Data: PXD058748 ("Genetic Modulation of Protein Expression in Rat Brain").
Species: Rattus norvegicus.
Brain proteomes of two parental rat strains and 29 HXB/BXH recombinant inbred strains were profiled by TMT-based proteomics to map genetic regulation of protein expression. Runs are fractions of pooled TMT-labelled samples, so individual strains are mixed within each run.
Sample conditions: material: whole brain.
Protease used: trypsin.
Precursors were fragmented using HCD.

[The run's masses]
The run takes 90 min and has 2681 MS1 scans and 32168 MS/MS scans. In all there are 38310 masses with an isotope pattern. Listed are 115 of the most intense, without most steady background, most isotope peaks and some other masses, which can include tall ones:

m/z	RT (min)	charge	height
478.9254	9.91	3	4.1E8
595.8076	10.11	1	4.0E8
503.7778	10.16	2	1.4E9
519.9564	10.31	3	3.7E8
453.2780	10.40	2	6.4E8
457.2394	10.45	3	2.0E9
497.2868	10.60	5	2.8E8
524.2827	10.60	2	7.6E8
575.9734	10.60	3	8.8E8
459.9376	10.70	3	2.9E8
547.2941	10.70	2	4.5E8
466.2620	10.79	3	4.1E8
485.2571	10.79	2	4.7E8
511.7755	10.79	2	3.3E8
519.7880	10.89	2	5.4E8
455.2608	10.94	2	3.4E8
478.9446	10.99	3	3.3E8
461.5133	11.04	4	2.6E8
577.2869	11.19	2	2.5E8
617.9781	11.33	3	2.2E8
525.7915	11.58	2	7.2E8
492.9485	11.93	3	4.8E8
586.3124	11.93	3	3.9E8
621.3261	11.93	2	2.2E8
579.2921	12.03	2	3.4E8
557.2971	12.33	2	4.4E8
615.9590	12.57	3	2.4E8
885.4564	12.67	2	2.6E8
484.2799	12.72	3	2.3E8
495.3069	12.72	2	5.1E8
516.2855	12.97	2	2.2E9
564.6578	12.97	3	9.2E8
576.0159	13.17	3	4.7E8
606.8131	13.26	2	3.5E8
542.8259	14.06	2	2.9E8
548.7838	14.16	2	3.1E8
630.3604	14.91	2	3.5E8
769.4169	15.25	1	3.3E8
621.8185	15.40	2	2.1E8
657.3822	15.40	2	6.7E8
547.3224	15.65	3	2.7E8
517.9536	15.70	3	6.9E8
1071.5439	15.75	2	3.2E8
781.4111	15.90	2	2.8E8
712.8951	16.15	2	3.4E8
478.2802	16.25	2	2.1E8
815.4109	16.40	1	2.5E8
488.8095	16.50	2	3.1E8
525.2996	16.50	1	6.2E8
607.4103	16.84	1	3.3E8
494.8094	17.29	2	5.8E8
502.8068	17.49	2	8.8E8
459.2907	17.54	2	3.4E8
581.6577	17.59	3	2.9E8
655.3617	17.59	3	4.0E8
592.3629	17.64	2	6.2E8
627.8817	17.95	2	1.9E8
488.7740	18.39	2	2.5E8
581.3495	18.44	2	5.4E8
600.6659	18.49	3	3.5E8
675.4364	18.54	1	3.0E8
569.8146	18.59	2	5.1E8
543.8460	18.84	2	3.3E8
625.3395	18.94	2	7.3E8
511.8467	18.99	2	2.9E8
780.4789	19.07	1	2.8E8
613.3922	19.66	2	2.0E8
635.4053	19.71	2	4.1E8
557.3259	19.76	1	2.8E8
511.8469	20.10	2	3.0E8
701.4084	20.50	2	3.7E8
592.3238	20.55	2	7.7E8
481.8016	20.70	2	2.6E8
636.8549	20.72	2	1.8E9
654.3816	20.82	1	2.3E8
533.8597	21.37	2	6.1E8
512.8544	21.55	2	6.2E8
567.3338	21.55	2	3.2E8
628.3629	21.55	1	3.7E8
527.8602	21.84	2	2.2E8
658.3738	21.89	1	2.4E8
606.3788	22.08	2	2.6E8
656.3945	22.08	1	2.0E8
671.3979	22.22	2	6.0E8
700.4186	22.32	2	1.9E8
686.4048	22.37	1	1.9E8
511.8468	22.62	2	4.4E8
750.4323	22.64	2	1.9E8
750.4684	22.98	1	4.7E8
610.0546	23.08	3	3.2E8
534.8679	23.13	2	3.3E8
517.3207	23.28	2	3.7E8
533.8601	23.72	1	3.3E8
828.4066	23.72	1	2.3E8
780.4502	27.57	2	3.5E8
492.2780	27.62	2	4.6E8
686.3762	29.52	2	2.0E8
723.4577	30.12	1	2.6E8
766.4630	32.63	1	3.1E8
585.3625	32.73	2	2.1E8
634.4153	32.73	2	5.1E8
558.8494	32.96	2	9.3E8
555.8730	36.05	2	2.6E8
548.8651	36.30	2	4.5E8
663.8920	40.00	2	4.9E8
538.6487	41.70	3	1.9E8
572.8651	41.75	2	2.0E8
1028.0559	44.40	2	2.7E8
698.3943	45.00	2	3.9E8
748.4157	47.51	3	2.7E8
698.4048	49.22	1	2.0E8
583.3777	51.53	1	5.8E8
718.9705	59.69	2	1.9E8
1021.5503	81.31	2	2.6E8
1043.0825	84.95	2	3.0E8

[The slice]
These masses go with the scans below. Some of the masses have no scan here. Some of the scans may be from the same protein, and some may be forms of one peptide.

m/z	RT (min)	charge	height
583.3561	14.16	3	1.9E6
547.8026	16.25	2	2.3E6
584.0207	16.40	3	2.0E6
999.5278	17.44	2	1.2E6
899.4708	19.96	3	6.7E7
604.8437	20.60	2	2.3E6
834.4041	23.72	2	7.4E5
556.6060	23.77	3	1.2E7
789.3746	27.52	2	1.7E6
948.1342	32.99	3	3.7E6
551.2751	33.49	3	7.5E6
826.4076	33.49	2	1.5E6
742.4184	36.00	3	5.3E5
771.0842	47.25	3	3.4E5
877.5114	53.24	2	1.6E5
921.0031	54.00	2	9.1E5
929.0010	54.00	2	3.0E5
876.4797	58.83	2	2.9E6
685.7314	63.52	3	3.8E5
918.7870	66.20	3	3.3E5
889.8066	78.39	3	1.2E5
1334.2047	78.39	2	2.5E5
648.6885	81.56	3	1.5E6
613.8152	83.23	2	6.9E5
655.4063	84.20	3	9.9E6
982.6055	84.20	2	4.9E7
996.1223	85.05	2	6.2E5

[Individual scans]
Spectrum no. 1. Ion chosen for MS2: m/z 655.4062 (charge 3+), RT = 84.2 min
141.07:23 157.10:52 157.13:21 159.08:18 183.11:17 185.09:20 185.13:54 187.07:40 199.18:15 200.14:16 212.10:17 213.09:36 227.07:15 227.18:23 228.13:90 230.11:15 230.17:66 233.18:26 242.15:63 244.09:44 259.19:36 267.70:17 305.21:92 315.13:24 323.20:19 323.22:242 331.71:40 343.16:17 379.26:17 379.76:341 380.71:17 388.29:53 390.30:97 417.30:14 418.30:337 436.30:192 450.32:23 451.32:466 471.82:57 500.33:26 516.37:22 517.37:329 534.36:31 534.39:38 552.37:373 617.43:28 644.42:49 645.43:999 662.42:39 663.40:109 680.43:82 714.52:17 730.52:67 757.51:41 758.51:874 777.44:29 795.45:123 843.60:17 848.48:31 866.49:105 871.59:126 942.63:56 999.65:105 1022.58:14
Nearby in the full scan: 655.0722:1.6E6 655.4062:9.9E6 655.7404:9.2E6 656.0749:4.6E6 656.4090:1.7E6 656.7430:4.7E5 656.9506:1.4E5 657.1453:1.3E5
Interpreted peaks:
| m/z | ion |
|---|---|
| 451.32 | y1 +K[TMTpro] |
| 552.37 | y2 +T |
| 680.43 | y3 +Q |
| 795.45 | y4 +D |
| 866.49 | y5 +A |
| 1022.58 | y7 +GV |
| 418.30 | b1 +[TMTpro]-I |
| 517.37 | b2 +V |
| 645.43 | b3 +Q |
| 758.51 | b4 +L |
| 871.59 | b5 +L |
| 942.63 | b6 +A |
| 999.65 | b7 +G |
| 534.36 | y2-H2O |
| 662.42 | y3-H2O |
| 663.40 | y3-NH3 |
| 331.71 | y3-H2O(2+) |
| 777.44 | y4-H2O |
| 848.48 | y5-H2O |
| 390.30 | a1 |
| 617.43 | a3 |
| 730.52 | a4 |
| 843.60 | a5 |
| 157.10 | internal GV |
| 157.13 | internal LA-CO |
| 159.08 | internal AD-CO |
| 185.13 | internal LA |
| 187.07 | internal AD |
| 199.18 | internal LL-CO |
| 200.14 | internal VQ-CO |
| 212.10 | internal QT-H2O |
| 227.18 | internal LL |
| 228.13 | internal VQ |
| 230.11 | internal QT |
| 242.15 | internal QL |
| 244.09 | internal DQ |
| 315.13 | internal ADQ |
| 343.16 | internal GVAD |
| 305.21 | intact tag |
Leading candidate: [TMTpro]-IVQLLAGVADQTK[TMTpro]
Certainty: very high, 99%

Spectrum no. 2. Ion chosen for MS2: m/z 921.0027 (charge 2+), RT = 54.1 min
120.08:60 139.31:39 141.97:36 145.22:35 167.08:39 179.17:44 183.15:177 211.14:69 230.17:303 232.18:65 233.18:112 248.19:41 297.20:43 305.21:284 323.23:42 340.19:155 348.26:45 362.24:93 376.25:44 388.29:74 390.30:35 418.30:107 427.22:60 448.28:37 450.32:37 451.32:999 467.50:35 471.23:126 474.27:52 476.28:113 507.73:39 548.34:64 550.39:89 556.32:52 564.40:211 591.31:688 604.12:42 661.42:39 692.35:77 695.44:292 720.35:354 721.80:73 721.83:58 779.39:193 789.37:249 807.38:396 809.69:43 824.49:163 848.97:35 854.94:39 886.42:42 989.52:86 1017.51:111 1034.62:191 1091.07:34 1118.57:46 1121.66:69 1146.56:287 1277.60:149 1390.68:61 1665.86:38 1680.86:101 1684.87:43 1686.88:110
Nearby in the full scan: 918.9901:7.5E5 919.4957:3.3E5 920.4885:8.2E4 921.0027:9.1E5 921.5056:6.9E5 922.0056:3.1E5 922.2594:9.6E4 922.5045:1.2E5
Interpreted peaks:
| m/z | ion |
|---|---|
| 451.32 | y1 +K[TMTpro] |
| 564.40 | y2 +I |
| 695.44 | y3 +M |
| 824.49 | y4 +E |
| 1034.62 | y6 +PI |
| 1121.66 | y7 +S |
| 362.24 | b1 +[TMTpro]-G |
| 476.28 | b2 +N |
| 591.31 | b3 +D |
| 720.35 | b4 +E |
| 807.38 | b5 +S |
| 1017.51 | b7 +PI |
| 1146.56 | b8 +E |
| 1277.60 | b9 +M |
| 1390.68 | b10 +I |
| 789.37 | b5-H2O |
| 886.42 | b6-H2O |
| 448.28 | a2 |
| 692.35 | a4 |
| 779.39 | a5 |
| 989.52 | a7 |
| 1118.57 | a8 |
| 183.15 | internal PI-CO |
| 211.14 | internal PI |
| 340.19 | internal PIE |
| 427.22 | internal ESPI |
| 471.23 | internal PIEM |
| 305.21 | intact tag |
Leading candidate: [TMTpro]-GNDESPIEMIK[TMTpro]
Certainty: very high, 99%

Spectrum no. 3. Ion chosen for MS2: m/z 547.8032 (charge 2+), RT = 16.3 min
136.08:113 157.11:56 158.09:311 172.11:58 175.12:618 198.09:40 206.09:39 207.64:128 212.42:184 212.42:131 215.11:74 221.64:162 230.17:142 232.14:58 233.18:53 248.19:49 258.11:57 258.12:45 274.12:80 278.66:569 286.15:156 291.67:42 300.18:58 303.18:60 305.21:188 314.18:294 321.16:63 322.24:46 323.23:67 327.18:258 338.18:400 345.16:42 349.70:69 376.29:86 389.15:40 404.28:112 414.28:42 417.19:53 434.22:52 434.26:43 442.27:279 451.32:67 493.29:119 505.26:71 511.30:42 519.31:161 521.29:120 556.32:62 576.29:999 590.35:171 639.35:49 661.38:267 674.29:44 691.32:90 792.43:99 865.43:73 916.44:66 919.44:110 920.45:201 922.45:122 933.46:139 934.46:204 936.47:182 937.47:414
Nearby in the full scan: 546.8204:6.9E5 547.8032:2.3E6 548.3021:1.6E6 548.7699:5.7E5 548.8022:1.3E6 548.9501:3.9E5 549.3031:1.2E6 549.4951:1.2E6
Interpreted peaks:
| m/z | ion |
|---|---|
| 175.12 | y1 +R |
| 232.14 | y2 +G |
| 303.18 | y3 +A |
| 434.22 | y4 +M |
| 505.26 | y5 +A |
| 576.29 | y6 +A |
| 691.32 | y7 +D |
| 404.28 | b1 +[TMTpro]-V |
| 519.31 | b2 +D |
| 590.35 | b3 +A |
| 661.38 | b4 +A |
| 792.43 | b5 +M |
| 157.11 | y1-H2O |
| 158.09 | y1-NH3 |
| 215.11 | y2-NH3 |
| 286.15 | y3-NH3 |
| 417.19 | y4-NH3 |
| 674.29 | y7-NH3 |
| 376.29 | a1 |
| 258.11 | internal DAA |
| 274.12 | internal AAM |
| 345.16 | internal AAMA |
| 389.15 | internal DAAM |
| 305.21 | intact tag |
Leading candidate: [TMTpro]-VDAAMAGR
Certainty: very high, 99%

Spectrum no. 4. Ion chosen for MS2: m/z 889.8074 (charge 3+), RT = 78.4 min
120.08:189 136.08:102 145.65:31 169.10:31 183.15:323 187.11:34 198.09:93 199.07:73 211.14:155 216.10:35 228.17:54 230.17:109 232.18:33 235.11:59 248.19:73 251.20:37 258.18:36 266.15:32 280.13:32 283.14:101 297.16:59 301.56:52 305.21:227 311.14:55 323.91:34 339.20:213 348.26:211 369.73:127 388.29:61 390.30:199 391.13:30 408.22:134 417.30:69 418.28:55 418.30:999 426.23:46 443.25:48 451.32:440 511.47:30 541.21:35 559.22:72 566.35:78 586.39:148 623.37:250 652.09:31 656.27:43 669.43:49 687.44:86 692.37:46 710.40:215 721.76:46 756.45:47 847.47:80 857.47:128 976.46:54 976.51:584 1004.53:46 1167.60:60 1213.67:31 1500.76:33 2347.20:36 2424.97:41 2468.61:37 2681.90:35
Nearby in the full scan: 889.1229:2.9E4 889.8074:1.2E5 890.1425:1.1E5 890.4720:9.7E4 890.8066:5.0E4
Interpreted peaks:
| m/z | ion |
|---|---|
| 451.32 | y1 +K[TMTpro] |
| 566.35 | y2 +D |
| 623.37 | y3 +G |
| 710.40 | y4 +S |
| 857.47 | y5 +F |
| 1004.53 | y6 +F |
| 1167.60 | y7 +Y |
| 418.30 | b1 +[TMTpro]-I |
| 586.39 | b3 +PA |
| 687.44 | b4 +T |
| 847.47 | b5 +C[Carbamidomethyl] |
| 976.51 | b6 +E |
| 669.43 | b4-H2O |
| 390.30 | a1 |
| 169.10 | internal PA |
| 183.15 | internal PI-CO |
| 187.11 | internal SV |
| 198.09 | internal QS-H2O |
| 211.14 | internal PI |
| 216.10 | internal QS |
| 235.11 | internal FS |
| 283.14 | internal YF-CO |
| 311.14 | internal YF |
| 339.20 | internal PIQ |
| 391.13 | internal TC[Carbamidomethyl]E |
| 426.23 | internal PIQS |
| 559.22 | internal PATC[Carbamidomethyl]E |
| 656.27 | internal PATC[Carbamidomethyl]EP |
| 120.08 | immonium F |
| 136.08 | immonium Y |
| 305.21 | intact tag |
Leading candidate: [TMTpro]-IPATC[Carbamidomethyl]EPIQSVYFFSGDK[TMTpro]
Certainty: very high, 99%

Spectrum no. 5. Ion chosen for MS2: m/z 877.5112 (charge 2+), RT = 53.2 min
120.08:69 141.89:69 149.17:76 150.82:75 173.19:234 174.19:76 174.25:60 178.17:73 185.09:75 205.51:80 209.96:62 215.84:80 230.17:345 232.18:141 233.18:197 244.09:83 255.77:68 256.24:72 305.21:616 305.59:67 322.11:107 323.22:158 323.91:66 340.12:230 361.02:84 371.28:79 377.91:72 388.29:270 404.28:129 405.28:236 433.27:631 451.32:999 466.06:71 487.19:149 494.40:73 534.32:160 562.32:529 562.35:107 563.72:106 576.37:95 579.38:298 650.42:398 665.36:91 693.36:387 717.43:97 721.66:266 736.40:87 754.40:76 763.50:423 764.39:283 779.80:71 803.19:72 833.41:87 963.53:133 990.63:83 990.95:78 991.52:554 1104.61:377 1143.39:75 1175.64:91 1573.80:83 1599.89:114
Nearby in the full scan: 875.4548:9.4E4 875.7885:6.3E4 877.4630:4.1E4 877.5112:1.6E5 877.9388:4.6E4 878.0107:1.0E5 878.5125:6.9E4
Interpreted peaks:
| m/z | ion |
|---|---|
| 451.32 | y1 +K[TMTpro] |
| 579.38 | y2 +Q |
| 650.42 | y3 +A |
| 763.50 | y4 +L |
| 990.63 | y6 +NI |
| 433.27 | b1 +[TMTpro]-Q |
| 562.32 | b2 +E |
| 693.36 | b3 +M |
| 764.39 | b4 +A |
| 991.52 | b6 +NI |
| 1104.61 | b7 +L |
| 1175.64 | b8 +A |
| 562.35 | y2-NH3 |
| 405.28 | a1 |
| 534.32 | a2 |
| 665.36 | a3 |
| 736.40 | a4 |
| 963.53 | a6 |
| 305.21 | intact tag |
Leading candidate: [TMTpro]-QEMANILAQK[TMTpro]
Certainty: very high, 99%

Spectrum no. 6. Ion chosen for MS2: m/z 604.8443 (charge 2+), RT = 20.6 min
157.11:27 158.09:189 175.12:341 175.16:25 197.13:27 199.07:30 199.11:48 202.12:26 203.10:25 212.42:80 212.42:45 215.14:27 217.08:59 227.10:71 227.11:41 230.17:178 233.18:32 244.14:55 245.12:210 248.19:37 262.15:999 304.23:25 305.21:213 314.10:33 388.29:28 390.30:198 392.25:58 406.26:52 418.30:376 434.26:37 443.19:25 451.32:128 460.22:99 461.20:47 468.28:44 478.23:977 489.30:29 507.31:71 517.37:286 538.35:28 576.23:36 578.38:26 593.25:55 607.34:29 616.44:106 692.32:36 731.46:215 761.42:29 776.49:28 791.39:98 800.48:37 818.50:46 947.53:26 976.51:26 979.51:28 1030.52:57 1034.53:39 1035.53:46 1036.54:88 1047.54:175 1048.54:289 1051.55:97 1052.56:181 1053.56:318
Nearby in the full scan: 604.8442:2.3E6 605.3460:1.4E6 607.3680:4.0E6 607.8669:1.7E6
Interpreted peaks:
| m/z | ion |
|---|---|
| 175.12 | y1 +R |
| 262.15 | y2 +S |
| 478.23 | y4 +SE |
| 593.25 | y5 +D |
| 692.32 | y6 +V |
| 791.39 | y7 +V |
| 418.30 | b1 +[TMTpro]-I |
| 517.37 | b2 +V |
| 616.44 | b3 +V |
| 731.46 | b4 +D |
| 818.50 | b5 +S |
| 947.53 | b6 +E |
| 157.11 | y1-H2O |
| 158.09 | y1-NH3 |
| 244.14 | y2-H2O |
| 245.12 | y2-NH3 |
| 460.22 | y4-H2O |
| 461.20 | y4-NH3 |
| 576.23 | y5-NH3 |
| 800.48 | b5-H2O |
| 390.30 | a1 |
| 199.07 | internal SE-H2O |
| 217.08 | internal SE |
| 305.21 | intact tag |
Leading candidate: [TMTpro]-IVVDSESR
Certainty: very high, 99%

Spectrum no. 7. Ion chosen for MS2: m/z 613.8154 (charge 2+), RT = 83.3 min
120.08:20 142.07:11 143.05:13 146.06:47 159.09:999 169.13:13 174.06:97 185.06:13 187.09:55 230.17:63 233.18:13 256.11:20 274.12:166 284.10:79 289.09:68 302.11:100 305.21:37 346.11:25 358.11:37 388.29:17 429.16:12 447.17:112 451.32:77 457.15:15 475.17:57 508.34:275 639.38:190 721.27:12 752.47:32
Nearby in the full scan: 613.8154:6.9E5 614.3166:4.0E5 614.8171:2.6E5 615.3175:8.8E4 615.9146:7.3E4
Interpreted peaks:
| m/z | ion |
|---|---|
| 451.32 | y1 +K[TMTpro] |
| 508.34 | y2 +G |
| 639.38 | y3 +M |
| 752.47 | y4 +L |
| 174.06 | b1 +[Acetyl]-M |
| 289.09 | b2 +D |
| 475.17 | b3 +W |
| 457.15 | b3-H2O |
| 146.06 | a1 |
| 447.17 | a3 |
| 274.12 | internal DW-CO |
| 302.11 | internal DW |
| 159.09 | immonium W |
| 305.21 | intact tag |
Leading candidate: [Acetyl]-MDWLMGK[TMTpro]
Certainty: very high, 99%

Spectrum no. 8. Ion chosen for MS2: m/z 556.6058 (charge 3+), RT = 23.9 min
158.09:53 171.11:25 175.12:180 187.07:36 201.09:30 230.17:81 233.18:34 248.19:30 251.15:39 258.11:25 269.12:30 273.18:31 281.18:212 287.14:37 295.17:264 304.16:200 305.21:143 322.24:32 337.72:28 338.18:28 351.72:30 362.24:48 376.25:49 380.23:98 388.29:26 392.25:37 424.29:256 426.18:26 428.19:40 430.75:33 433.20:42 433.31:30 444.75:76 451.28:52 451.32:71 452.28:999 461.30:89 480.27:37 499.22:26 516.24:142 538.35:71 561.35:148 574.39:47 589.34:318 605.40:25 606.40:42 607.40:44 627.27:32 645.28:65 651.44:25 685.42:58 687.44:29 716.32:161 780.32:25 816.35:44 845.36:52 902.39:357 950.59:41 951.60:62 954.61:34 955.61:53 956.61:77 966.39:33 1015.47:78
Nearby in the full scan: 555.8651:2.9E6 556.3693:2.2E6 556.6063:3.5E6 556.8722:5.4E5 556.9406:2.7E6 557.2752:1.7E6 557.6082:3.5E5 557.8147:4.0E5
Interpreted peaks:
| m/z | ion |
|---|---|
| 175.12 | y1 +R |
| 304.16 | y2 +E |
| 433.20 | y3 +E |
| 780.32 | y6 +AEM[Oxidation] |
| 966.39 | y8 +GE |
| 452.28 | b1 +[TMTpro]-F |
| 589.34 | b2 +H |
| 295.17 | b2(2+) |
| 351.72 | b3(2+) +L |
| 380.23 | b4(2+) +G |
| 444.75 | b5(2+) +E |
| 480.27 | b6(2+) +A |
| 158.09 | y1-NH3 |
| 287.14 | y2-NH3 |
| 516.24 | y4-CH4SO |
| 645.28 | y5-CH4SO |
| 716.32 | y6-CH4SO |
| 845.36 | y7-CH4SO |
| 902.39 | y8-CH4SO |
| 1015.47 | y9-CH4SO |
| 424.29 | a1 |
| 561.35 | a2 |
| 171.11 | internal LG |
| 187.07 | internal GE |
| 201.09 | internal EA |
| 251.15 | internal HL |
| 258.11 | internal GEA |
| 305.21 | intact tag |
Leading candidate: [TMTpro]-FHLGEAEM[Oxidation]EER
Certainty: very high, 99%

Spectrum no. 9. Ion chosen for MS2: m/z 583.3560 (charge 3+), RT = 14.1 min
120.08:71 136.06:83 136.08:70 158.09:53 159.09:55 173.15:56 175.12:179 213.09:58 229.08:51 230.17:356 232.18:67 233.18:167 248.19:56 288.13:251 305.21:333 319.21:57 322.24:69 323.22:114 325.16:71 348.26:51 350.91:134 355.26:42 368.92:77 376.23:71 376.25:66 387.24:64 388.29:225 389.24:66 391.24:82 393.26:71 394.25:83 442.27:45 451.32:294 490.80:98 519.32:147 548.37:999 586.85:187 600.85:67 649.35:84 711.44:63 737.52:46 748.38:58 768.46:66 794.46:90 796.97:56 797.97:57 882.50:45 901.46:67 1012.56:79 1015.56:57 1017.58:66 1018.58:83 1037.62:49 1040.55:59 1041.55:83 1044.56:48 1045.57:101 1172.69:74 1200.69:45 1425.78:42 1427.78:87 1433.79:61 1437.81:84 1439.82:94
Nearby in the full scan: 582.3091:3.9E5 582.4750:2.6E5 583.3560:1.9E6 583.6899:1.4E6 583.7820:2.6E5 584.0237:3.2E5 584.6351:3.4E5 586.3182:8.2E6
Interpreted peaks:
| m/z | ion |
|---|---|
| 451.32 | y1 +K[TMTpro] |
| 548.37 | y2 +P |
| 711.44 | y3 +Y |
| 768.46 | y4 +G |
| 882.50 | y5 +N |
| 737.52 | b1 +[TMTpro]-K[TMTpro] |
| 490.80 | b3(2+) +EN |
| 1037.62 | b4 +G |
| 519.32 | b4(2+) |
| 1200.69 | b5 +Y |
| 600.85 | b5(2+) |
| 1172.69 | a5 |
| 136.08 | immonium Y |
| 305.21 | intact tag |
Leading candidate: [TMTpro]-K[TMTpro]ENGYPK[TMTpro]
Certainty: very high, 99%

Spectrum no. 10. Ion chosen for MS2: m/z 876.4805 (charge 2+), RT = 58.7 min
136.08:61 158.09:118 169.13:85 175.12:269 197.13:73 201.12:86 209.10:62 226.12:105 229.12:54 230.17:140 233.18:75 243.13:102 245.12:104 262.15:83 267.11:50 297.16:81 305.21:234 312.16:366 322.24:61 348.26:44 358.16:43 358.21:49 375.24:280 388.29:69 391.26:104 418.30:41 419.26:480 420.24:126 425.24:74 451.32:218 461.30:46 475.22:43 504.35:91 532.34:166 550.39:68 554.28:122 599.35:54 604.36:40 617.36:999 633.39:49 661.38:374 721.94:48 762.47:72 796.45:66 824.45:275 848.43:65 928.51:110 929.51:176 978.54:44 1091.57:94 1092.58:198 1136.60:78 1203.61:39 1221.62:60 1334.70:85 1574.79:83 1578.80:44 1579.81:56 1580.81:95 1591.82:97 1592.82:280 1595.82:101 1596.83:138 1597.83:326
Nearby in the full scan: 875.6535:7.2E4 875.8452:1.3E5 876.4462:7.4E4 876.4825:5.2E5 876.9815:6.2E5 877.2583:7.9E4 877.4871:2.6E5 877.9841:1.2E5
Interpreted peaks:
| m/z | ion |
|---|---|
| 175.12 | y1 +R |
| 262.15 | y2 +S |
| 375.24 | y3 +I |
| 617.36 | y5 +LE |
| 928.51 | y8 +PVD |
| 1091.57 | y9 +Y |
| 419.26 | b1 +[TMTpro]-N |
| 532.34 | b2 +I |
| 661.38 | b3 +E |
| 824.45 | b4 +Y |
| 158.09 | y1-NH3 |
| 245.12 | y2-NH3 |
| 358.21 | y3-NH3 |
| 599.35 | y5-H2O |
| 391.26 | a1 |
| 504.35 | a2 |
| 633.39 | a3 |
| 796.45 | a4 |
| 169.13 | internal PV-CO |
| 197.13 | internal PV |
| 201.12 | internal IS |
| 229.12 | internal DL |
| 243.13 | internal IE |
| 312.16 | internal PVD |
| 358.16 | internal DLE |
| 425.24 | internal PVDL |
| 475.22 | internal YPVD |
| 554.28 | internal PVDLE |
| 136.08 | immonium Y |
| 305.21 | intact tag |
Leading candidate: [TMTpro]-NIEYPVDLEISR
Certainty: very high, 99%

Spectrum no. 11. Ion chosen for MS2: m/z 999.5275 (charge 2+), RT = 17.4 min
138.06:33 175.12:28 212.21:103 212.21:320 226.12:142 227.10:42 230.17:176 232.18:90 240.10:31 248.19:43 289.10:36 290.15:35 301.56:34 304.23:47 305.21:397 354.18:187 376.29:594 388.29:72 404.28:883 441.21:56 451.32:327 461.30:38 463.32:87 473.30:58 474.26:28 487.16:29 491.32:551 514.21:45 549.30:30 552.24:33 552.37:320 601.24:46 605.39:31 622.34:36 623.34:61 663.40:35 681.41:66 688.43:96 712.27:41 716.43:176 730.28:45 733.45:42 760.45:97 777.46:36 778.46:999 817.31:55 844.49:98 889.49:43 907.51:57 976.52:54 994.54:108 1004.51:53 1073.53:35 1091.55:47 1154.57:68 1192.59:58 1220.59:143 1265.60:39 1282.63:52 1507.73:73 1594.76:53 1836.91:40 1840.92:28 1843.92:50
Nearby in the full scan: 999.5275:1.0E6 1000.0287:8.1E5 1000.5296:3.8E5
Interpreted peaks:
| m/z | ion |
|---|---|
| 451.32 | y1 +K[TMTpro] |
| 552.37 | y2 +T |
| 681.41 | y3 +E |
| 778.46 | y4 +P |
| 907.51 | y5 +E |
| 994.54 | y6 +S |
| 1154.57 | y7 +C[Carbamidomethyl] |
| 1282.63 | y8 +Q |
| 1507.73 | y10 +PQ |
| 1594.76 | y11 +S |
| 404.28 | b1 +[TMTpro]-V |
| 491.32 | b2 +S |
| 716.43 | b4 +PQ |
| 844.49 | b5 +Q |
| 1004.51 | b6 +C[Carbamidomethyl] |
| 1091.55 | b7 +S |
| 1220.59 | b8 +E |
| 663.40 | y3-H2O |
| 760.45 | y4-H2O |
| 889.49 | y5-H2O |
| 976.52 | y6-H2O |
| 1265.60 | y8-NH3 |
| 473.30 | b2-H2O |
| 1073.53 | b7-H2O |
| 376.29 | a1 |
| 463.32 | a2 |
| 688.43 | a4 |
| 1192.59 | a8 |
| 226.12 | internal PQ |
| 227.10 | internal EP |
| 289.10 | internal QC[Carbamidomethyl] |
| 354.18 | internal PQQ |
| 441.21 | internal SPQQ |
| 514.21 | internal PQQC[Carbamidomethyl] |
| 601.24 | internal PQQC[Carbamidomethyl]S |
| 730.28 | internal PQQC[Carbamidomethyl]SE |
| 305.21 | intact tag |
Leading candidate: [TMTpro]-VSPQQC[Carbamidomethyl]SEPETK[TMTpro]
Certainty: very high, 99%

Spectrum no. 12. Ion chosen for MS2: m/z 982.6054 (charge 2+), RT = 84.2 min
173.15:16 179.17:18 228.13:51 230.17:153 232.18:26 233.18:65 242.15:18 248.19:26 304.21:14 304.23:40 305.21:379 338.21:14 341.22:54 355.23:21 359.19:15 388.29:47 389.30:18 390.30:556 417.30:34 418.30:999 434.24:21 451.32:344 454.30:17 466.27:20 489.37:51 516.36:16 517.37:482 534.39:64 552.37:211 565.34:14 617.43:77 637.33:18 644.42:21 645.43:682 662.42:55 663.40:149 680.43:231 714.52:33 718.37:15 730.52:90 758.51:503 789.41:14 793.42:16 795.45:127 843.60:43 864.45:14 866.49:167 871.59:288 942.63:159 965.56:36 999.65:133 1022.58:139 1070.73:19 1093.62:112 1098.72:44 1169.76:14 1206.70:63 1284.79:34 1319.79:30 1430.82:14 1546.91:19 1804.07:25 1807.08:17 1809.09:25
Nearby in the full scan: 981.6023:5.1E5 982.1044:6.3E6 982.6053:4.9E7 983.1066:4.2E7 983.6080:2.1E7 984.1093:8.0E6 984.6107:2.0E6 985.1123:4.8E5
Same neutral mass as scan 1, in a different charge state and at about the same time. Recurring here: scan 1's b6, b7, y1, y2, y3, y4, y5 and y7.
Interpreted peaks:
| m/z | ion |
|---|---|
| 451.32 | y1 +K[TMTpro] |
| 552.37 | y2 +T |
| 680.43 | y3 +Q |
| 795.45 | y4 +D |
| 866.49 | y5 +A |
| 965.56 | y6 +V |
| 1022.58 | y7 +G |
| 1093.62 | y8 +A |
| 1206.70 | y9 +L |
| 1319.79 | y10 +L |
| 1546.91 | y12 +VQ |
| 418.30 | b1 +[TMTpro]-I |
| 517.37 | b2 +V |
| 645.43 | b3 +Q |
| 758.51 | b4 +L |
| 871.59 | b5 +L |
| 942.63 | b6 +A |
| 999.65 | b7 +G |
| 1098.72 | b8 +V |
| 1169.76 | b9 +A |
| 1284.79 | b10 +D |
| 662.42 | y3-H2O |
| 663.40 | y3-NH3 |
| 1430.82 | y11-NH3 |
| 390.30 | a1 |
| 489.37 | a2 |
| 617.43 | a3 |
| 730.52 | a4 |
| 843.60 | a5 |
| 1070.73 | a8 |
| 228.13 | internal VQ |
| 242.15 | internal QL |
| 341.22 | internal VQL |
| 355.23 | internal QLL |
| 454.30 | internal VQLL |
| 305.21 | intact tag |
Leading candidate: [TMTpro]-IVQLLAGVADQTK[TMTpro]
Certainty: very high, 99%

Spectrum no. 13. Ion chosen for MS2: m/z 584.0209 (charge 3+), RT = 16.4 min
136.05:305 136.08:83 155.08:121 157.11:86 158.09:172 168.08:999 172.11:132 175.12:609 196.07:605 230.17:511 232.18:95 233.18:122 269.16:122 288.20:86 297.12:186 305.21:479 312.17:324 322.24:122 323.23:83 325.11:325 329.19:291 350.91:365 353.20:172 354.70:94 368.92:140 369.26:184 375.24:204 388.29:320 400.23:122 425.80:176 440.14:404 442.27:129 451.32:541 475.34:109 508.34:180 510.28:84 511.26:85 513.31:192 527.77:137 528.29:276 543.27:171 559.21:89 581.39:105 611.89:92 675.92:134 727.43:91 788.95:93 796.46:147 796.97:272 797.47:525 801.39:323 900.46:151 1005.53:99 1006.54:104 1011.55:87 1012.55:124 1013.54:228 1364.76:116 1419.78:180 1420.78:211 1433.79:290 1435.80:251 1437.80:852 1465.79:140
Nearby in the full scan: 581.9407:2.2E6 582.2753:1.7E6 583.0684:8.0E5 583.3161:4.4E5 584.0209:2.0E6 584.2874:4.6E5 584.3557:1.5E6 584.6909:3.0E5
Interpreted peaks:
| m/z | ion |
|---|---|
| 175.12 | y1 +R |
| 329.19 | y3 +PG |
| 400.23 | y4 +A |
| 528.29 | y5 +Q |
| 801.39 | y8 +GSE |
| 900.46 | y9 +V |
| 1013.54 | y10 +L |
| 369.26 | b1(2+) +[TMTpro]-K[TMTpro] |
| 425.80 | b2(2+) +L |
| 475.34 | b3(2+) +V |
| 611.89 | b6(2+) +GSE |
| 675.92 | b7(2+) +Q |
| 157.11 | y1-H2O |
| 158.09 | y1-NH3 |
| 312.17 | y3-NH3 |
| 511.26 | y5-NH3 |
| 305.21 | intact tag |
Leading candidate: [TMTpro]-K[TMTpro]LVGSEQAPGR
Certainty: very high, 99%

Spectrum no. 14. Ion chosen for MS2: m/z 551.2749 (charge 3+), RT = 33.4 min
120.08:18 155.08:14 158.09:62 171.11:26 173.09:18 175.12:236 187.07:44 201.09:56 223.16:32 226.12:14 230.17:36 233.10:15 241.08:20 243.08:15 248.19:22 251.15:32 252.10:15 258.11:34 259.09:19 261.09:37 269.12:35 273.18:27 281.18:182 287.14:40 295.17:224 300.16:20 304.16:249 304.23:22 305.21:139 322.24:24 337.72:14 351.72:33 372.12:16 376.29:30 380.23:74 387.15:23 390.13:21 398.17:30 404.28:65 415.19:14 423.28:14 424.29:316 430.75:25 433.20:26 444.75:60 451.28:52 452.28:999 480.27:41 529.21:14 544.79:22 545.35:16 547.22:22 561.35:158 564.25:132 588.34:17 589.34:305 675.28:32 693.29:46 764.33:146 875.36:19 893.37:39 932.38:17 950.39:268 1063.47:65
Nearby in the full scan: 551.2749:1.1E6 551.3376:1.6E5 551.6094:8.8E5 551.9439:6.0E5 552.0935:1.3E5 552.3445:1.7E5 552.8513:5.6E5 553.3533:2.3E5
Against scan 8, this peptide measures about 15.99 Da lighter. The peaks in common include that scan's b2(2+), b3(2+), b4(2+), b5(2+), b6(2+), y1, y2 and y3. Shifted by that mass: scan 8's y6 to 764.33, y8 to 950.39.
Interpreted peaks:
| m/z | ion |
|---|---|
| 175.12 | y1 +R |
| 304.16 | y2 +E |
| 433.20 | y3 +E |
| 564.25 | y4 +M |
| 693.29 | y5 +E |
| 764.33 | y6 +A |
| 893.37 | y7 +E |
| 950.39 | y8 +G |
| 1063.47 | y9 +L |
| 452.28 | b1 +[TMTpro]-F |
| 589.34 | b2 +H |
| 295.17 | b2(2+) |
| 351.72 | b3(2+) +L |
| 380.23 | b4(2+) +G |
| 444.75 | b5(2+) +E |
| 480.27 | b6(2+) +A |
| 544.79 | b7(2+) +E |
| 158.09 | y1-NH3 |
| 287.14 | y2-NH3 |
| 415.19 | y3-H2O |
| 547.22 | y4-NH3 |
| 675.28 | y5-H2O |
| 875.36 | y7-H2O |
| 932.38 | y8-H2O |
| 424.29 | a1 |
| 561.35 | a2 |
| 171.11 | internal LG |
| 173.09 | internal EA-CO |
| 187.07 | internal GE |
| 201.09 | internal EA |
| 223.16 | internal HL-CO |
| 233.10 | internal EM-CO |
| 241.08 | internal EE-H2O |
| 243.08 | internal EM-H2O |
| 251.15 | internal HL |
| 258.11 | internal GEA |
| 259.09 | internal EE |
| 261.09 | internal EM |
| 300.16 | internal LGE |
| 372.12 | internal EME-H2O |
| 387.15 | internal GEAE |
| 390.13 | internal EME |
| 120.08 | immonium F |
| 305.21 | intact tag |
Leading candidate: [TMTpro]-FHLGEAEMEER
Certainty: very high, 99%

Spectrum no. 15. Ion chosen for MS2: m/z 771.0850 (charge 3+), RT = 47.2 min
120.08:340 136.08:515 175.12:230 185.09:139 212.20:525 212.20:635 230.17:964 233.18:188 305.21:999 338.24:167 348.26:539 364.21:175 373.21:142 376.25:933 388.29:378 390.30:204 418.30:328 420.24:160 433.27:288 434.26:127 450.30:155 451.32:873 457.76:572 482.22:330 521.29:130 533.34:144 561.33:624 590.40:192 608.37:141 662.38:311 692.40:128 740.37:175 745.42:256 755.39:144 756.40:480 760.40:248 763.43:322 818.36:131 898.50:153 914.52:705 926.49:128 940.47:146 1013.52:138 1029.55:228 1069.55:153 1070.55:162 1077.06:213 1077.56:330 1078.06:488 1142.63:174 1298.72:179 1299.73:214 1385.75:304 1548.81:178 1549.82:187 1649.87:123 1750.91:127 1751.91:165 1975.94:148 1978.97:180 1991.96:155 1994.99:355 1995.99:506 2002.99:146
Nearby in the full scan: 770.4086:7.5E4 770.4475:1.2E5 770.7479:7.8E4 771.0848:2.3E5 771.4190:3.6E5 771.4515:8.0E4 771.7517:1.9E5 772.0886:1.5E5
Interpreted peaks:
| m/z | ion |
|---|---|
| 451.32 | y1 +K[TMTpro] |
| 914.52 | y4 +C[Carbamidomethyl]FR |
| 457.76 | y4(2+) |
| 1029.55 | y5 +D |
| 1142.63 | y6 +I |
| 1298.72 | y8 +GV |
| 1385.75 | y9 +S |
| 1548.81 | y10 +Y |
| 1649.87 | y11 +T |
| 1750.91 | y12 +T |
| 376.25 | b1 +[TMTpro]-A |
| 433.27 | b2 +G |
| 561.33 | b3 +Q |
| 662.38 | b4 +T |
| 763.43 | b5 +T |
| 926.49 | b6 +Y |
| 1013.52 | b7 +S |
| 1070.55 | b8 +G |
| 590.40 | y2-NH3 |
| 745.42 | b5-H2O |
| 348.26 | a1 |
| 533.34 | a3 |
| 898.50 | a6 |
| 120.08 | immonium F |
| 136.08 | immonium Y |
| 305.21 | intact tag |
| 1299.73 | y8+i |
| 1549.82 | y10+i |
| 1751.91 | y12+i |
Leading candidate: [TMTpro]-AGQTTYSGVIDC[Carbamidomethyl]FRK[TMTpro]
Certainty: very high, 99%

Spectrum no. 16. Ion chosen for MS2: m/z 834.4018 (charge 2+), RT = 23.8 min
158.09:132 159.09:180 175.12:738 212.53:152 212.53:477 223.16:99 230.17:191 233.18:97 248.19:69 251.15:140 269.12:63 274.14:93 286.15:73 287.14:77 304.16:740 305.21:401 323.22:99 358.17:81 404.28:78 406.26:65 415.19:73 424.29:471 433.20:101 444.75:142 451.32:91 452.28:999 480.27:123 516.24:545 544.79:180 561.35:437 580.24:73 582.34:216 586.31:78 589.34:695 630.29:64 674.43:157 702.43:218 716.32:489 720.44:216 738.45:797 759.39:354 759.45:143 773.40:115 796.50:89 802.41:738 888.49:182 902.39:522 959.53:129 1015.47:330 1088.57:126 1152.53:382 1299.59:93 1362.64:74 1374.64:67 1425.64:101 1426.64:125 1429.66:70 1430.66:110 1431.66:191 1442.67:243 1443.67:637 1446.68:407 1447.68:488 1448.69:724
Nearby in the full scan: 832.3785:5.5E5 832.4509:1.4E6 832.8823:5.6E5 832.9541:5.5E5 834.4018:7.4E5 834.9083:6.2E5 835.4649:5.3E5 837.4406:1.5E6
Same neutral mass as scan 8, at another charge and at about the same time. Shared peaks include that scan's b1, b2, b5(2+), b6(2+), y1, y2 and y3.
Interpreted peaks:
| m/z | ion |
|---|---|
| 175.12 | y1 +R |
| 304.16 | y2 +E |
| 433.20 | y3 +E |
| 580.24 | y4 +M[Oxidation] |
| 452.28 | b1 +[TMTpro]-F |
| 589.34 | b2 +H |
| 702.43 | b3 +L |
| 759.45 | b4 +G |
| 888.49 | b5 +E |
| 444.75 | b5(2+) |
| 959.53 | b6 +A |
| 480.27 | b6(2+) |
| 1088.57 | b7 +E |
| 544.79 | b7(2+) |
| 158.09 | y1-NH3 |
| 286.15 | y2-H2O |
| 287.14 | y2-NH3 |
| 415.19 | y3-H2O |
| 516.24 | y4-CH4SO |
| 716.32 | y6-CH4SO |
| 902.39 | y8-CH4SO |
| 1015.47 | y9-CH4SO |
| 1152.53 | y10-CH4SO |
| 424.29 | a1 |
| 561.35 | a2 |
| 674.43 | a3 |
| 802.41 | p-CH4SO(2+) |
| 305.21 | intact tag |
Leading candidate: [TMTpro]-FHLGEAEM[Oxidation]EER
Certainty: very high, 99%

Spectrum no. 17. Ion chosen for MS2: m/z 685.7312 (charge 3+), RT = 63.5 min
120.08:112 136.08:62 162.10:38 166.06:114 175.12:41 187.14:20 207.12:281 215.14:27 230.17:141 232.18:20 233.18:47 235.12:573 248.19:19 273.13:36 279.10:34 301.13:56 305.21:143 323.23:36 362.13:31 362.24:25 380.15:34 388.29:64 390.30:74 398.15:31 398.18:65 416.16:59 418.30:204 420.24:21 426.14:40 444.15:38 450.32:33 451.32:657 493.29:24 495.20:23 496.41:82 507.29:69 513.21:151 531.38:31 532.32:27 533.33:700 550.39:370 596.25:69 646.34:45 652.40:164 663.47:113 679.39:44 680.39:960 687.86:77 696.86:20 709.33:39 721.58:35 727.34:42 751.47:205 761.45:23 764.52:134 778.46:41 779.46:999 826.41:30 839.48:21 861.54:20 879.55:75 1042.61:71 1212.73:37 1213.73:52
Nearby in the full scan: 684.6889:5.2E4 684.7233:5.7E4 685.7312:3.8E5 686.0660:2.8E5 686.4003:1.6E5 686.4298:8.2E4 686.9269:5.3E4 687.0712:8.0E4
Interpreted peaks:
| m/z | ion |
|---|---|
| 451.32 | y1 +K[TMTpro] |
| 550.39 | y2 +V |
| 663.47 | y3 +L |
| 764.52 | y4 +T |
| 879.55 | y5 +D |
| 1042.61 | y6 +Y |
| 418.30 | b1 +[TMTpro]-I |
| 533.33 | b2 +D |
| 680.39 | b3 +F |
| 779.46 | b4 +V |
| 507.29 | b6(2+) +PH |
| 646.34 | b8(2+) +YD |
| 696.86 | b9(2+) +T |
| 861.54 | y5-H2O |
| 679.39 | y9-H2O(2+) |
| 761.45 | b4-H2O |
| 687.86 | b9-H2O(2+) |
| 390.30 | a1 |
| 652.40 | a3 |
| 751.47 | a4 |
| 187.14 | internal TL-CO |
| 207.12 | internal PH-CO |
| 215.14 | internal TL |
| 235.12 | internal PH |
| 273.13 | internal HY-CO |
| 279.10 | internal YD |
| 301.13 | internal HY |
| 362.13 | internal YDT-H2O |
| 380.15 | internal YDT |
| 398.18 | internal PHY |
| 416.16 | internal HYD |
| 513.21 | internal PHYD |
| 727.34 | internal PHYDTL |
| 120.08 | immonium F |
| 136.08 | immonium Y |
| 305.21 | intact tag |
Leading candidate: [TMTpro]-IDFVPHYDTLVK[TMTpro]
Certainty: very high, 99%

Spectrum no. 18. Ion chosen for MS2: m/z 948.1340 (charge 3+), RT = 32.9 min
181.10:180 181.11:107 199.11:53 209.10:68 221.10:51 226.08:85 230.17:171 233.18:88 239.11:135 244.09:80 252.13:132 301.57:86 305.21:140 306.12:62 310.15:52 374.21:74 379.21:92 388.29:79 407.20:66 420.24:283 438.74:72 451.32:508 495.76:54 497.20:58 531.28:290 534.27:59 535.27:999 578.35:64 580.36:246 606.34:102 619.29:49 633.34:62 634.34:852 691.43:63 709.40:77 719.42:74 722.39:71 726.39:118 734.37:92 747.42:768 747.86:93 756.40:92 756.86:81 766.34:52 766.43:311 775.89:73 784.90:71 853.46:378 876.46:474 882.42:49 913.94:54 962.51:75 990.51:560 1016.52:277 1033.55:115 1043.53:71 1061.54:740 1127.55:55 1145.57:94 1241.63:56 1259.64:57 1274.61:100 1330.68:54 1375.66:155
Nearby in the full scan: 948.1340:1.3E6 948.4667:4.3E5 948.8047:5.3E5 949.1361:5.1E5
Interpreted peaks:
| m/z | ion |
|---|---|
| 451.32 | y1 +K[TMTpro] |
| 580.36 | y2 +E |
| 709.40 | y3 +E |
| 766.43 | y4 +G |
| 853.46 | y5 +S |
| 1016.52 | y6 +Y |
| 1145.57 | y7 +E |
| 1274.61 | y8 +E |
| 1375.66 | y9 +T |
| 756.86 | y10(2+) +H |
| 420.24 | b1 +[TMTpro]-D |
| 535.27 | b2 +D |
| 634.34 | b3 +V |
| 747.42 | b4 +I |
| 876.46 | b5 +E |
| 990.51 | b6 +N |
| 1061.54 | b7 +A |
| 1259.64 | b9 +PT |
| 1330.68 | b10 +A |
| 734.37 | b11(2+) +H |
| 784.90 | b12(2+) +T |
| 913.94 | b14(2+) +EE |
| 1127.55 | y7-H2O |
| 747.86 | y10-H2O(2+) |
| 882.42 | y13-H2O(2+) |
| 1043.53 | b7-H2O |
| 1241.63 | b9-H2O |
| 775.89 | b12-H2O(2+) |
| 606.34 | a3 |
| 719.42 | a4 |
| 962.51 | a6 |
| 1033.55 | a7 |
| 181.10 | internal PT-H2O |
| 181.11 | internal AH-CO |
| 199.11 | internal PT |
| 209.10 | internal AH |
| 221.10 | internal HT-H2O |
| 226.08 | internal EN-H2O |
| 239.11 | internal HT |
| 244.09 | internal EN |
| 310.15 | internal TAH |
| 407.20 | internal PTAH |
| 497.20 | internal HTEE |
| 305.21 | intact tag |
Leading candidate: [TMTpro]-DDVIENAPTAHTEEYSGEEK[TMTpro]
Certainty: very high, 99%

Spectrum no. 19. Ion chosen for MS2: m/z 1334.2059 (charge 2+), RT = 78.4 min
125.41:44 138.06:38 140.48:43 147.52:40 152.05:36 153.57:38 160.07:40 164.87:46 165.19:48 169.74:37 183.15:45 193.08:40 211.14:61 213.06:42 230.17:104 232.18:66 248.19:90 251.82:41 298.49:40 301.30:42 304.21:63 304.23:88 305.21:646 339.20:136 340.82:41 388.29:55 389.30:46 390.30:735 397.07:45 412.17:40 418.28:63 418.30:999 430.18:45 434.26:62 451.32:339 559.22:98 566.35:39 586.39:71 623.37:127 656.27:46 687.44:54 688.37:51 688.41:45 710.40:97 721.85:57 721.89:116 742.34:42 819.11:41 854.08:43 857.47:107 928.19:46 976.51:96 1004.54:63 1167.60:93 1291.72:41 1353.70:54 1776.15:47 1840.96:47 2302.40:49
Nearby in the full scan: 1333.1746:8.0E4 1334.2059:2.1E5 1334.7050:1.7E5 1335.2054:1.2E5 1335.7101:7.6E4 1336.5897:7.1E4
Same neutral mass as scan 4, in a different charge state and at about the same time. The peaks in common include scan 4's b6, y1, y2, y3, y4, y5, y6 and y7.
Interpreted peaks:
| m/z | ion |
|---|---|
| 451.32 | y1 +K[TMTpro] |
| 566.35 | y2 +D |
| 623.37 | y3 +G |
| 710.40 | y4 +S |
| 857.47 | y5 +F |
| 1004.54 | y6 +F |
| 1167.60 | y7 +Y |
| 1353.70 | y9 +SV |
| 418.30 | b1 +[TMTpro]-I |
| 586.39 | b3 +PA |
| 687.44 | b4 +T |
| 976.51 | b6 +C[Carbamidomethyl]E |
| 390.30 | a1 |
| 183.15 | internal PI-CO |
| 211.14 | internal PI |
| 339.20 | internal PIQ |
| 430.18 | internal PATC[Carbamidomethyl] |
| 559.22 | internal PATC[Carbamidomethyl]E |
| 656.27 | internal PATC[Carbamidomethyl]EP |
| 688.37 | internal PIQSVY |
| 305.21 | intact tag |
Leading candidate: [TMTpro]-IPATC[Carbamidomethyl]EPIQSVYFFSGDK[TMTpro]
Certainty: very high, 99%

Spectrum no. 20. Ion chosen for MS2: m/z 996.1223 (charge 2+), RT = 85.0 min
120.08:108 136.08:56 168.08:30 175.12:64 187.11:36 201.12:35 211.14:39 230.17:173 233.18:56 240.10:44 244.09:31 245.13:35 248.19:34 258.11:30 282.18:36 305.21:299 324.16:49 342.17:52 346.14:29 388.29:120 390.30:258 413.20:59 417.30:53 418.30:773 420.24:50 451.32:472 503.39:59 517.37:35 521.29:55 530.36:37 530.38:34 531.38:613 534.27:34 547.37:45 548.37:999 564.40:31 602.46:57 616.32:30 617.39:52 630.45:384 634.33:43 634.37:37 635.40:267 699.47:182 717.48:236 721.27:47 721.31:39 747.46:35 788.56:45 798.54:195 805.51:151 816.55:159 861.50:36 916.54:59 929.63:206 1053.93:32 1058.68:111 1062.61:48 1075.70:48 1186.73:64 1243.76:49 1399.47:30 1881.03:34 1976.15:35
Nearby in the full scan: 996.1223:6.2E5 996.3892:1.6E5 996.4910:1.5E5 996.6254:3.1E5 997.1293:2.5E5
Interpreted peaks:
| m/z | ion |
|---|---|
| 451.32 | y1 +K[TMTpro] |
| 548.37 | y2 +P |
| 635.40 | y3 +S |
| 805.51 | y5 +GL |
| 1062.61 | y7 +EQ |
| 418.30 | b1 +[TMTpro]-L |
| 531.38 | b2 +L |
| 630.45 | b3 +V |
| 717.48 | b4 +S |
| 816.55 | b5 +V |
| 929.63 | b6 +L |
| 1058.68 | b7 +E |
| 1186.73 | b8 +Q |
| 1243.76 | b9 +G |
| 530.36 | y2-H2O |
| 617.39 | y3-H2O |
| 916.54 | y6-NH3 |
| 699.47 | b4-H2O |
| 798.54 | b5-H2O |
| 390.30 | a1 |
| 503.39 | a2 |
| 602.46 | a3 |
| 788.56 | a5 |
| 187.11 | internal VS |
| 201.12 | internal LS |
| 240.10 | internal EQ-H2O |
| 258.11 | internal EQ |
| 305.21 | intact tag |
Leading candidate: [TMTpro]-LLVSVLEQGLSPK[TMTpro]
Certainty: very high, 99%

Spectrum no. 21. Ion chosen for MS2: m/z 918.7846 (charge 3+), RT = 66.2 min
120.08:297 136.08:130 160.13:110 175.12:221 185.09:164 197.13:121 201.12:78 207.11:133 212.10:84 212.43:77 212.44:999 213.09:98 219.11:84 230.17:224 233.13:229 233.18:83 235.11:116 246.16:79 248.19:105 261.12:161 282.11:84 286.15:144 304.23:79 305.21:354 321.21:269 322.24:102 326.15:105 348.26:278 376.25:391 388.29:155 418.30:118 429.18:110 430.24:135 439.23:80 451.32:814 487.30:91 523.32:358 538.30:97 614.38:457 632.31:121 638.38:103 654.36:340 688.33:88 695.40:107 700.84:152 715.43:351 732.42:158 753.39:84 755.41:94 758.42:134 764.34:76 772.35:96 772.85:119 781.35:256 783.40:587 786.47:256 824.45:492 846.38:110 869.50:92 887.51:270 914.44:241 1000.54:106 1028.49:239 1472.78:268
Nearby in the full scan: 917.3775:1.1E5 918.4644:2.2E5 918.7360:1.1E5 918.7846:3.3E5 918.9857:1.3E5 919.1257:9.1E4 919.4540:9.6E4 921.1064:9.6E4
Interpreted peaks:
| m/z | ion |
|---|---|
| 451.32 | y1 +K[TMTpro] |
| 614.38 | y2 +Y |
| 715.43 | y3 +T |
| 786.47 | y4 +A |
| 887.51 | y5 +T |
| 376.25 | b1 +[TMTpro]-A |
| 523.32 | b2 +F |
| 654.36 | b3 +M |
| 783.40 | b4 +E |
| 914.44 | b5 +M |
| 1028.49 | b6 +N |
| 869.50 | y5-H2O |
| 348.26 | a1 |
| 755.41 | a4 |
| 120.08 | immonium F |
| 136.08 | immonium Y |
| 305.21 | intact tag |
Leading candidate: [TMTpro]-AFMEMNSTM[Oxidation]FDELTATYK[TMTpro]
Certainty: very high, 99%

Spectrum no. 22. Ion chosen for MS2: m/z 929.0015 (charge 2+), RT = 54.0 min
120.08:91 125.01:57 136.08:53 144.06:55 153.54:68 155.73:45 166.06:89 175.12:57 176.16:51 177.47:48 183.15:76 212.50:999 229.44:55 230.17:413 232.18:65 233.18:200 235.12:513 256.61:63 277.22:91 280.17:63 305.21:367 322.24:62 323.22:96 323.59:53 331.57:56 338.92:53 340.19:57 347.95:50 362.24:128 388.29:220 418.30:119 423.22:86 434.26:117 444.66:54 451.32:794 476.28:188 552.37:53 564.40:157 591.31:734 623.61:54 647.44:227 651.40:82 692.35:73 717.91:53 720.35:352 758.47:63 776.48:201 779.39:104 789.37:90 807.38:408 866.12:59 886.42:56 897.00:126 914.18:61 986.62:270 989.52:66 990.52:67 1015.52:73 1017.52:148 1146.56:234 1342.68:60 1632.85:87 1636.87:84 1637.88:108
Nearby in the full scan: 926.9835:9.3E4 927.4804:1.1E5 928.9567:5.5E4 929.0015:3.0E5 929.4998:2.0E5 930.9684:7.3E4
Against scan 2, this peptide measures about 16.00 Da heavier. Recurring here: scan 2's b2, b3, b4, b5, b7, b8, y1 and y2.
Interpreted peaks:
| m/z | ion |
|---|---|
| 451.32 | y1 +K[TMTpro] |
| 564.40 | y2 +I |
| 362.24 | b1 +[TMTpro]-G |
| 476.28 | b2 +N |
| 591.31 | b3 +D |
| 720.35 | b4 +E |
| 807.38 | b5 +S |
| 1017.52 | b7 +PI |
| 1146.56 | b8 +E |
| 647.44 | y3-CH4SO |
| 776.48 | y4-CH4SO |
| 986.62 | y6-CH4SO |
| 789.37 | b5-H2O |
| 886.42 | b6-H2O |
| 1342.68 | b10-CH4SO |
| 692.35 | a4 |
| 779.39 | a5 |
| 989.52 | a7 |
| 897.00 | p-CH4SO(2+) |
| 340.19 | internal PIE |
| 305.21 | intact tag |
| 990.52 | a7+i |
Leading candidate: [TMTpro]-GNDESPIEM[Oxidation]IK[TMTpro]
Certainty: very high, 99%

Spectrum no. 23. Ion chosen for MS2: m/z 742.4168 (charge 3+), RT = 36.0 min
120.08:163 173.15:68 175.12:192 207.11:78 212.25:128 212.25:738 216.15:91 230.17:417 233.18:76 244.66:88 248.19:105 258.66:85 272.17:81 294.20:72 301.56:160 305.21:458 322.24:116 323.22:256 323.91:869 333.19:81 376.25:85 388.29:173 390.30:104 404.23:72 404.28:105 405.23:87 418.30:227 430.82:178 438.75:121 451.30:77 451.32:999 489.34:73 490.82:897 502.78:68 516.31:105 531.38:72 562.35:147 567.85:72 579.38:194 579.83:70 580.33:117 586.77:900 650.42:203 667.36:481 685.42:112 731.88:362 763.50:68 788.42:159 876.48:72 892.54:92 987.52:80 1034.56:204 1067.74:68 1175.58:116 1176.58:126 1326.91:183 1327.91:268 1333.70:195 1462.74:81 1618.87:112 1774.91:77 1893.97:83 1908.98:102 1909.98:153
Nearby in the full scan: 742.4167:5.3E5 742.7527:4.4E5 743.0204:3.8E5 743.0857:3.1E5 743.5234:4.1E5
Interpreted peaks:
| m/z | ion |
|---|---|
| 451.32 | y1 +K[TMTpro] |
| 579.38 | y2 +Q |
| 650.42 | y3 +A |
| 763.50 | y4 +L |
| 892.54 | y5 +E |
| 876.48 | b5 |
| 438.75 | b5(2+) |
| 502.78 | b6(2+) +Q |
| 1333.70 | b9 +LTD |
| 667.36 | b9(2+) |
| 1462.74 | b10 +E |
| 731.88 | b10(2+) |
| 788.42 | b11(2+) +L |
| 1774.91 | b13 +AQ |
| 562.35 | y2-NH3 |
| 987.52 | b6-NH3 |
| 305.21 | intact tag |
Leading candidate: [TMTpro]-TRANEQLTDELAQK[TMTpro]
Certainty: very high, 99%

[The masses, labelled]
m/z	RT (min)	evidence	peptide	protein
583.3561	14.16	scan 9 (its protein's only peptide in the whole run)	[TMTpro]-K[TMTpro]ENGYPK[TMTpro]	Hpx (rests on one peptide)
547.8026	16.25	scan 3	[TMTpro]-VDAAMAGR	Vtn
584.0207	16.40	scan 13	[TMTpro]-K[TMTpro]LVGSEQAPGR	Rabl6
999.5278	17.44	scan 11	[TMTpro]-VSPQQC[Carbamidomethyl]SEPETK[TMTpro]	Rabl6
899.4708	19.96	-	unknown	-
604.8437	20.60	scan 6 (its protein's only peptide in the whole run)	[TMTpro]-IVVDSESR	Rbm26 (rests on one peptide)
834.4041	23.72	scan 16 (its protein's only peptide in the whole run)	[TMTpro]-FHLGEAEM[Oxidation]EER	RCG52346, isoform CRA_b (A6K128) (rests on one peptide)
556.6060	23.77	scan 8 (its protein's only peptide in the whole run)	[TMTpro]-FHLGEAEM[Oxidation]EER	RCG52346, isoform CRA_b (A6K128) (rests on one peptide)
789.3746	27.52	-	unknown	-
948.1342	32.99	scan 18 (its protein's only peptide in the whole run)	[TMTpro]-DDVIENAPTAHTEEYSGEEK[TMTpro]	Prmt5 (rests on one peptide)
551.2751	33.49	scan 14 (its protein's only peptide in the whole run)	[TMTpro]-FHLGEAEMEER	RCG52346, isoform CRA_b (A6K128) (rests on one peptide)
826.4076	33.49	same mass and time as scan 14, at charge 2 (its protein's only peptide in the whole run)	[TMTpro]-FHLGEAEMEER	RCG52346, isoform CRA_b (A6K128) (rests on one peptide)
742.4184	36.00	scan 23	[TMTpro]-TRANEQLTDELAQK[TMTpro]	Kif5c
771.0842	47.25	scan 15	[TMTpro]-AGQTTYSGVIDC[Carbamidomethyl]FRK[TMTpro]	Slc25a12
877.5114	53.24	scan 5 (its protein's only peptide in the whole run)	[TMTpro]-QEMANILAQK[TMTpro]	Elmo1 (rests on one peptide)
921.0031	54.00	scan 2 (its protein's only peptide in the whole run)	[TMTpro]-GNDESPIEMIK[TMTpro]	Wdr11 (rests on one peptide)
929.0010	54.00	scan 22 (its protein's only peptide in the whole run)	[TMTpro]-GNDESPIEM[Oxidation]IK[TMTpro]	Wdr11 (rests on one peptide)
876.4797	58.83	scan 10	[TMTpro]-NIEYPVDLEISR	Usp10
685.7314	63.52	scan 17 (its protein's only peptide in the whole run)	[TMTpro]-IDFVPHYDTLVK[TMTpro]	Smchd1 (rests on one peptide)
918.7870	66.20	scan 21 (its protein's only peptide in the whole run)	[TMTpro]-AFMEMNSTM[Oxidation]FDELTATYK[TMTpro]	Ppp2r5e (rests on one peptide)
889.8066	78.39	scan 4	[TMTpro]-IPATC[Carbamidomethyl]EPIQSVYFFSGDK[TMTpro]	Vtn
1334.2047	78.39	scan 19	[TMTpro]-IPATC[Carbamidomethyl]EPIQSVYFFSGDK[TMTpro]	Vtn
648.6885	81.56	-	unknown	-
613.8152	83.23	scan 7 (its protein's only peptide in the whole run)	[Acetyl]-MDWLMGK[TMTpro]	Mob2 (rests on one peptide)
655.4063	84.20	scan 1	[TMTpro]-IVQLLAGVADQTK[TMTpro]	Slc25a12
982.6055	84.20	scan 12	[TMTpro]-IVQLLAGVADQTK[TMTpro]	Slc25a12
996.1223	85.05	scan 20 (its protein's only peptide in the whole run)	[TMTpro]-LLVSVLEQGLSPK[TMTpro]	Ric8a (rests on one peptide)

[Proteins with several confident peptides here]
- Scans 1, 12 and 15: 2 peptides of Electrogenic aspartate/glutamate antiporter SLC25A12, mitochondrial (Slc25a12, F1LX07). These scans cover residues 56-68 and 551-565 of its 676 residues.
- Scans 3, 4 and 19: 2 peptides of Aa1018 (Vtn, Q7TQ11). These scans cover residues 356-363 and 439-456 of its 490 residues.
- Scans 11 and 13: 2 peptides of Rab-like protein 6 (Rabl6, A6JT87). These scans cover residues 7-17 and 488-499 of its 731 residues.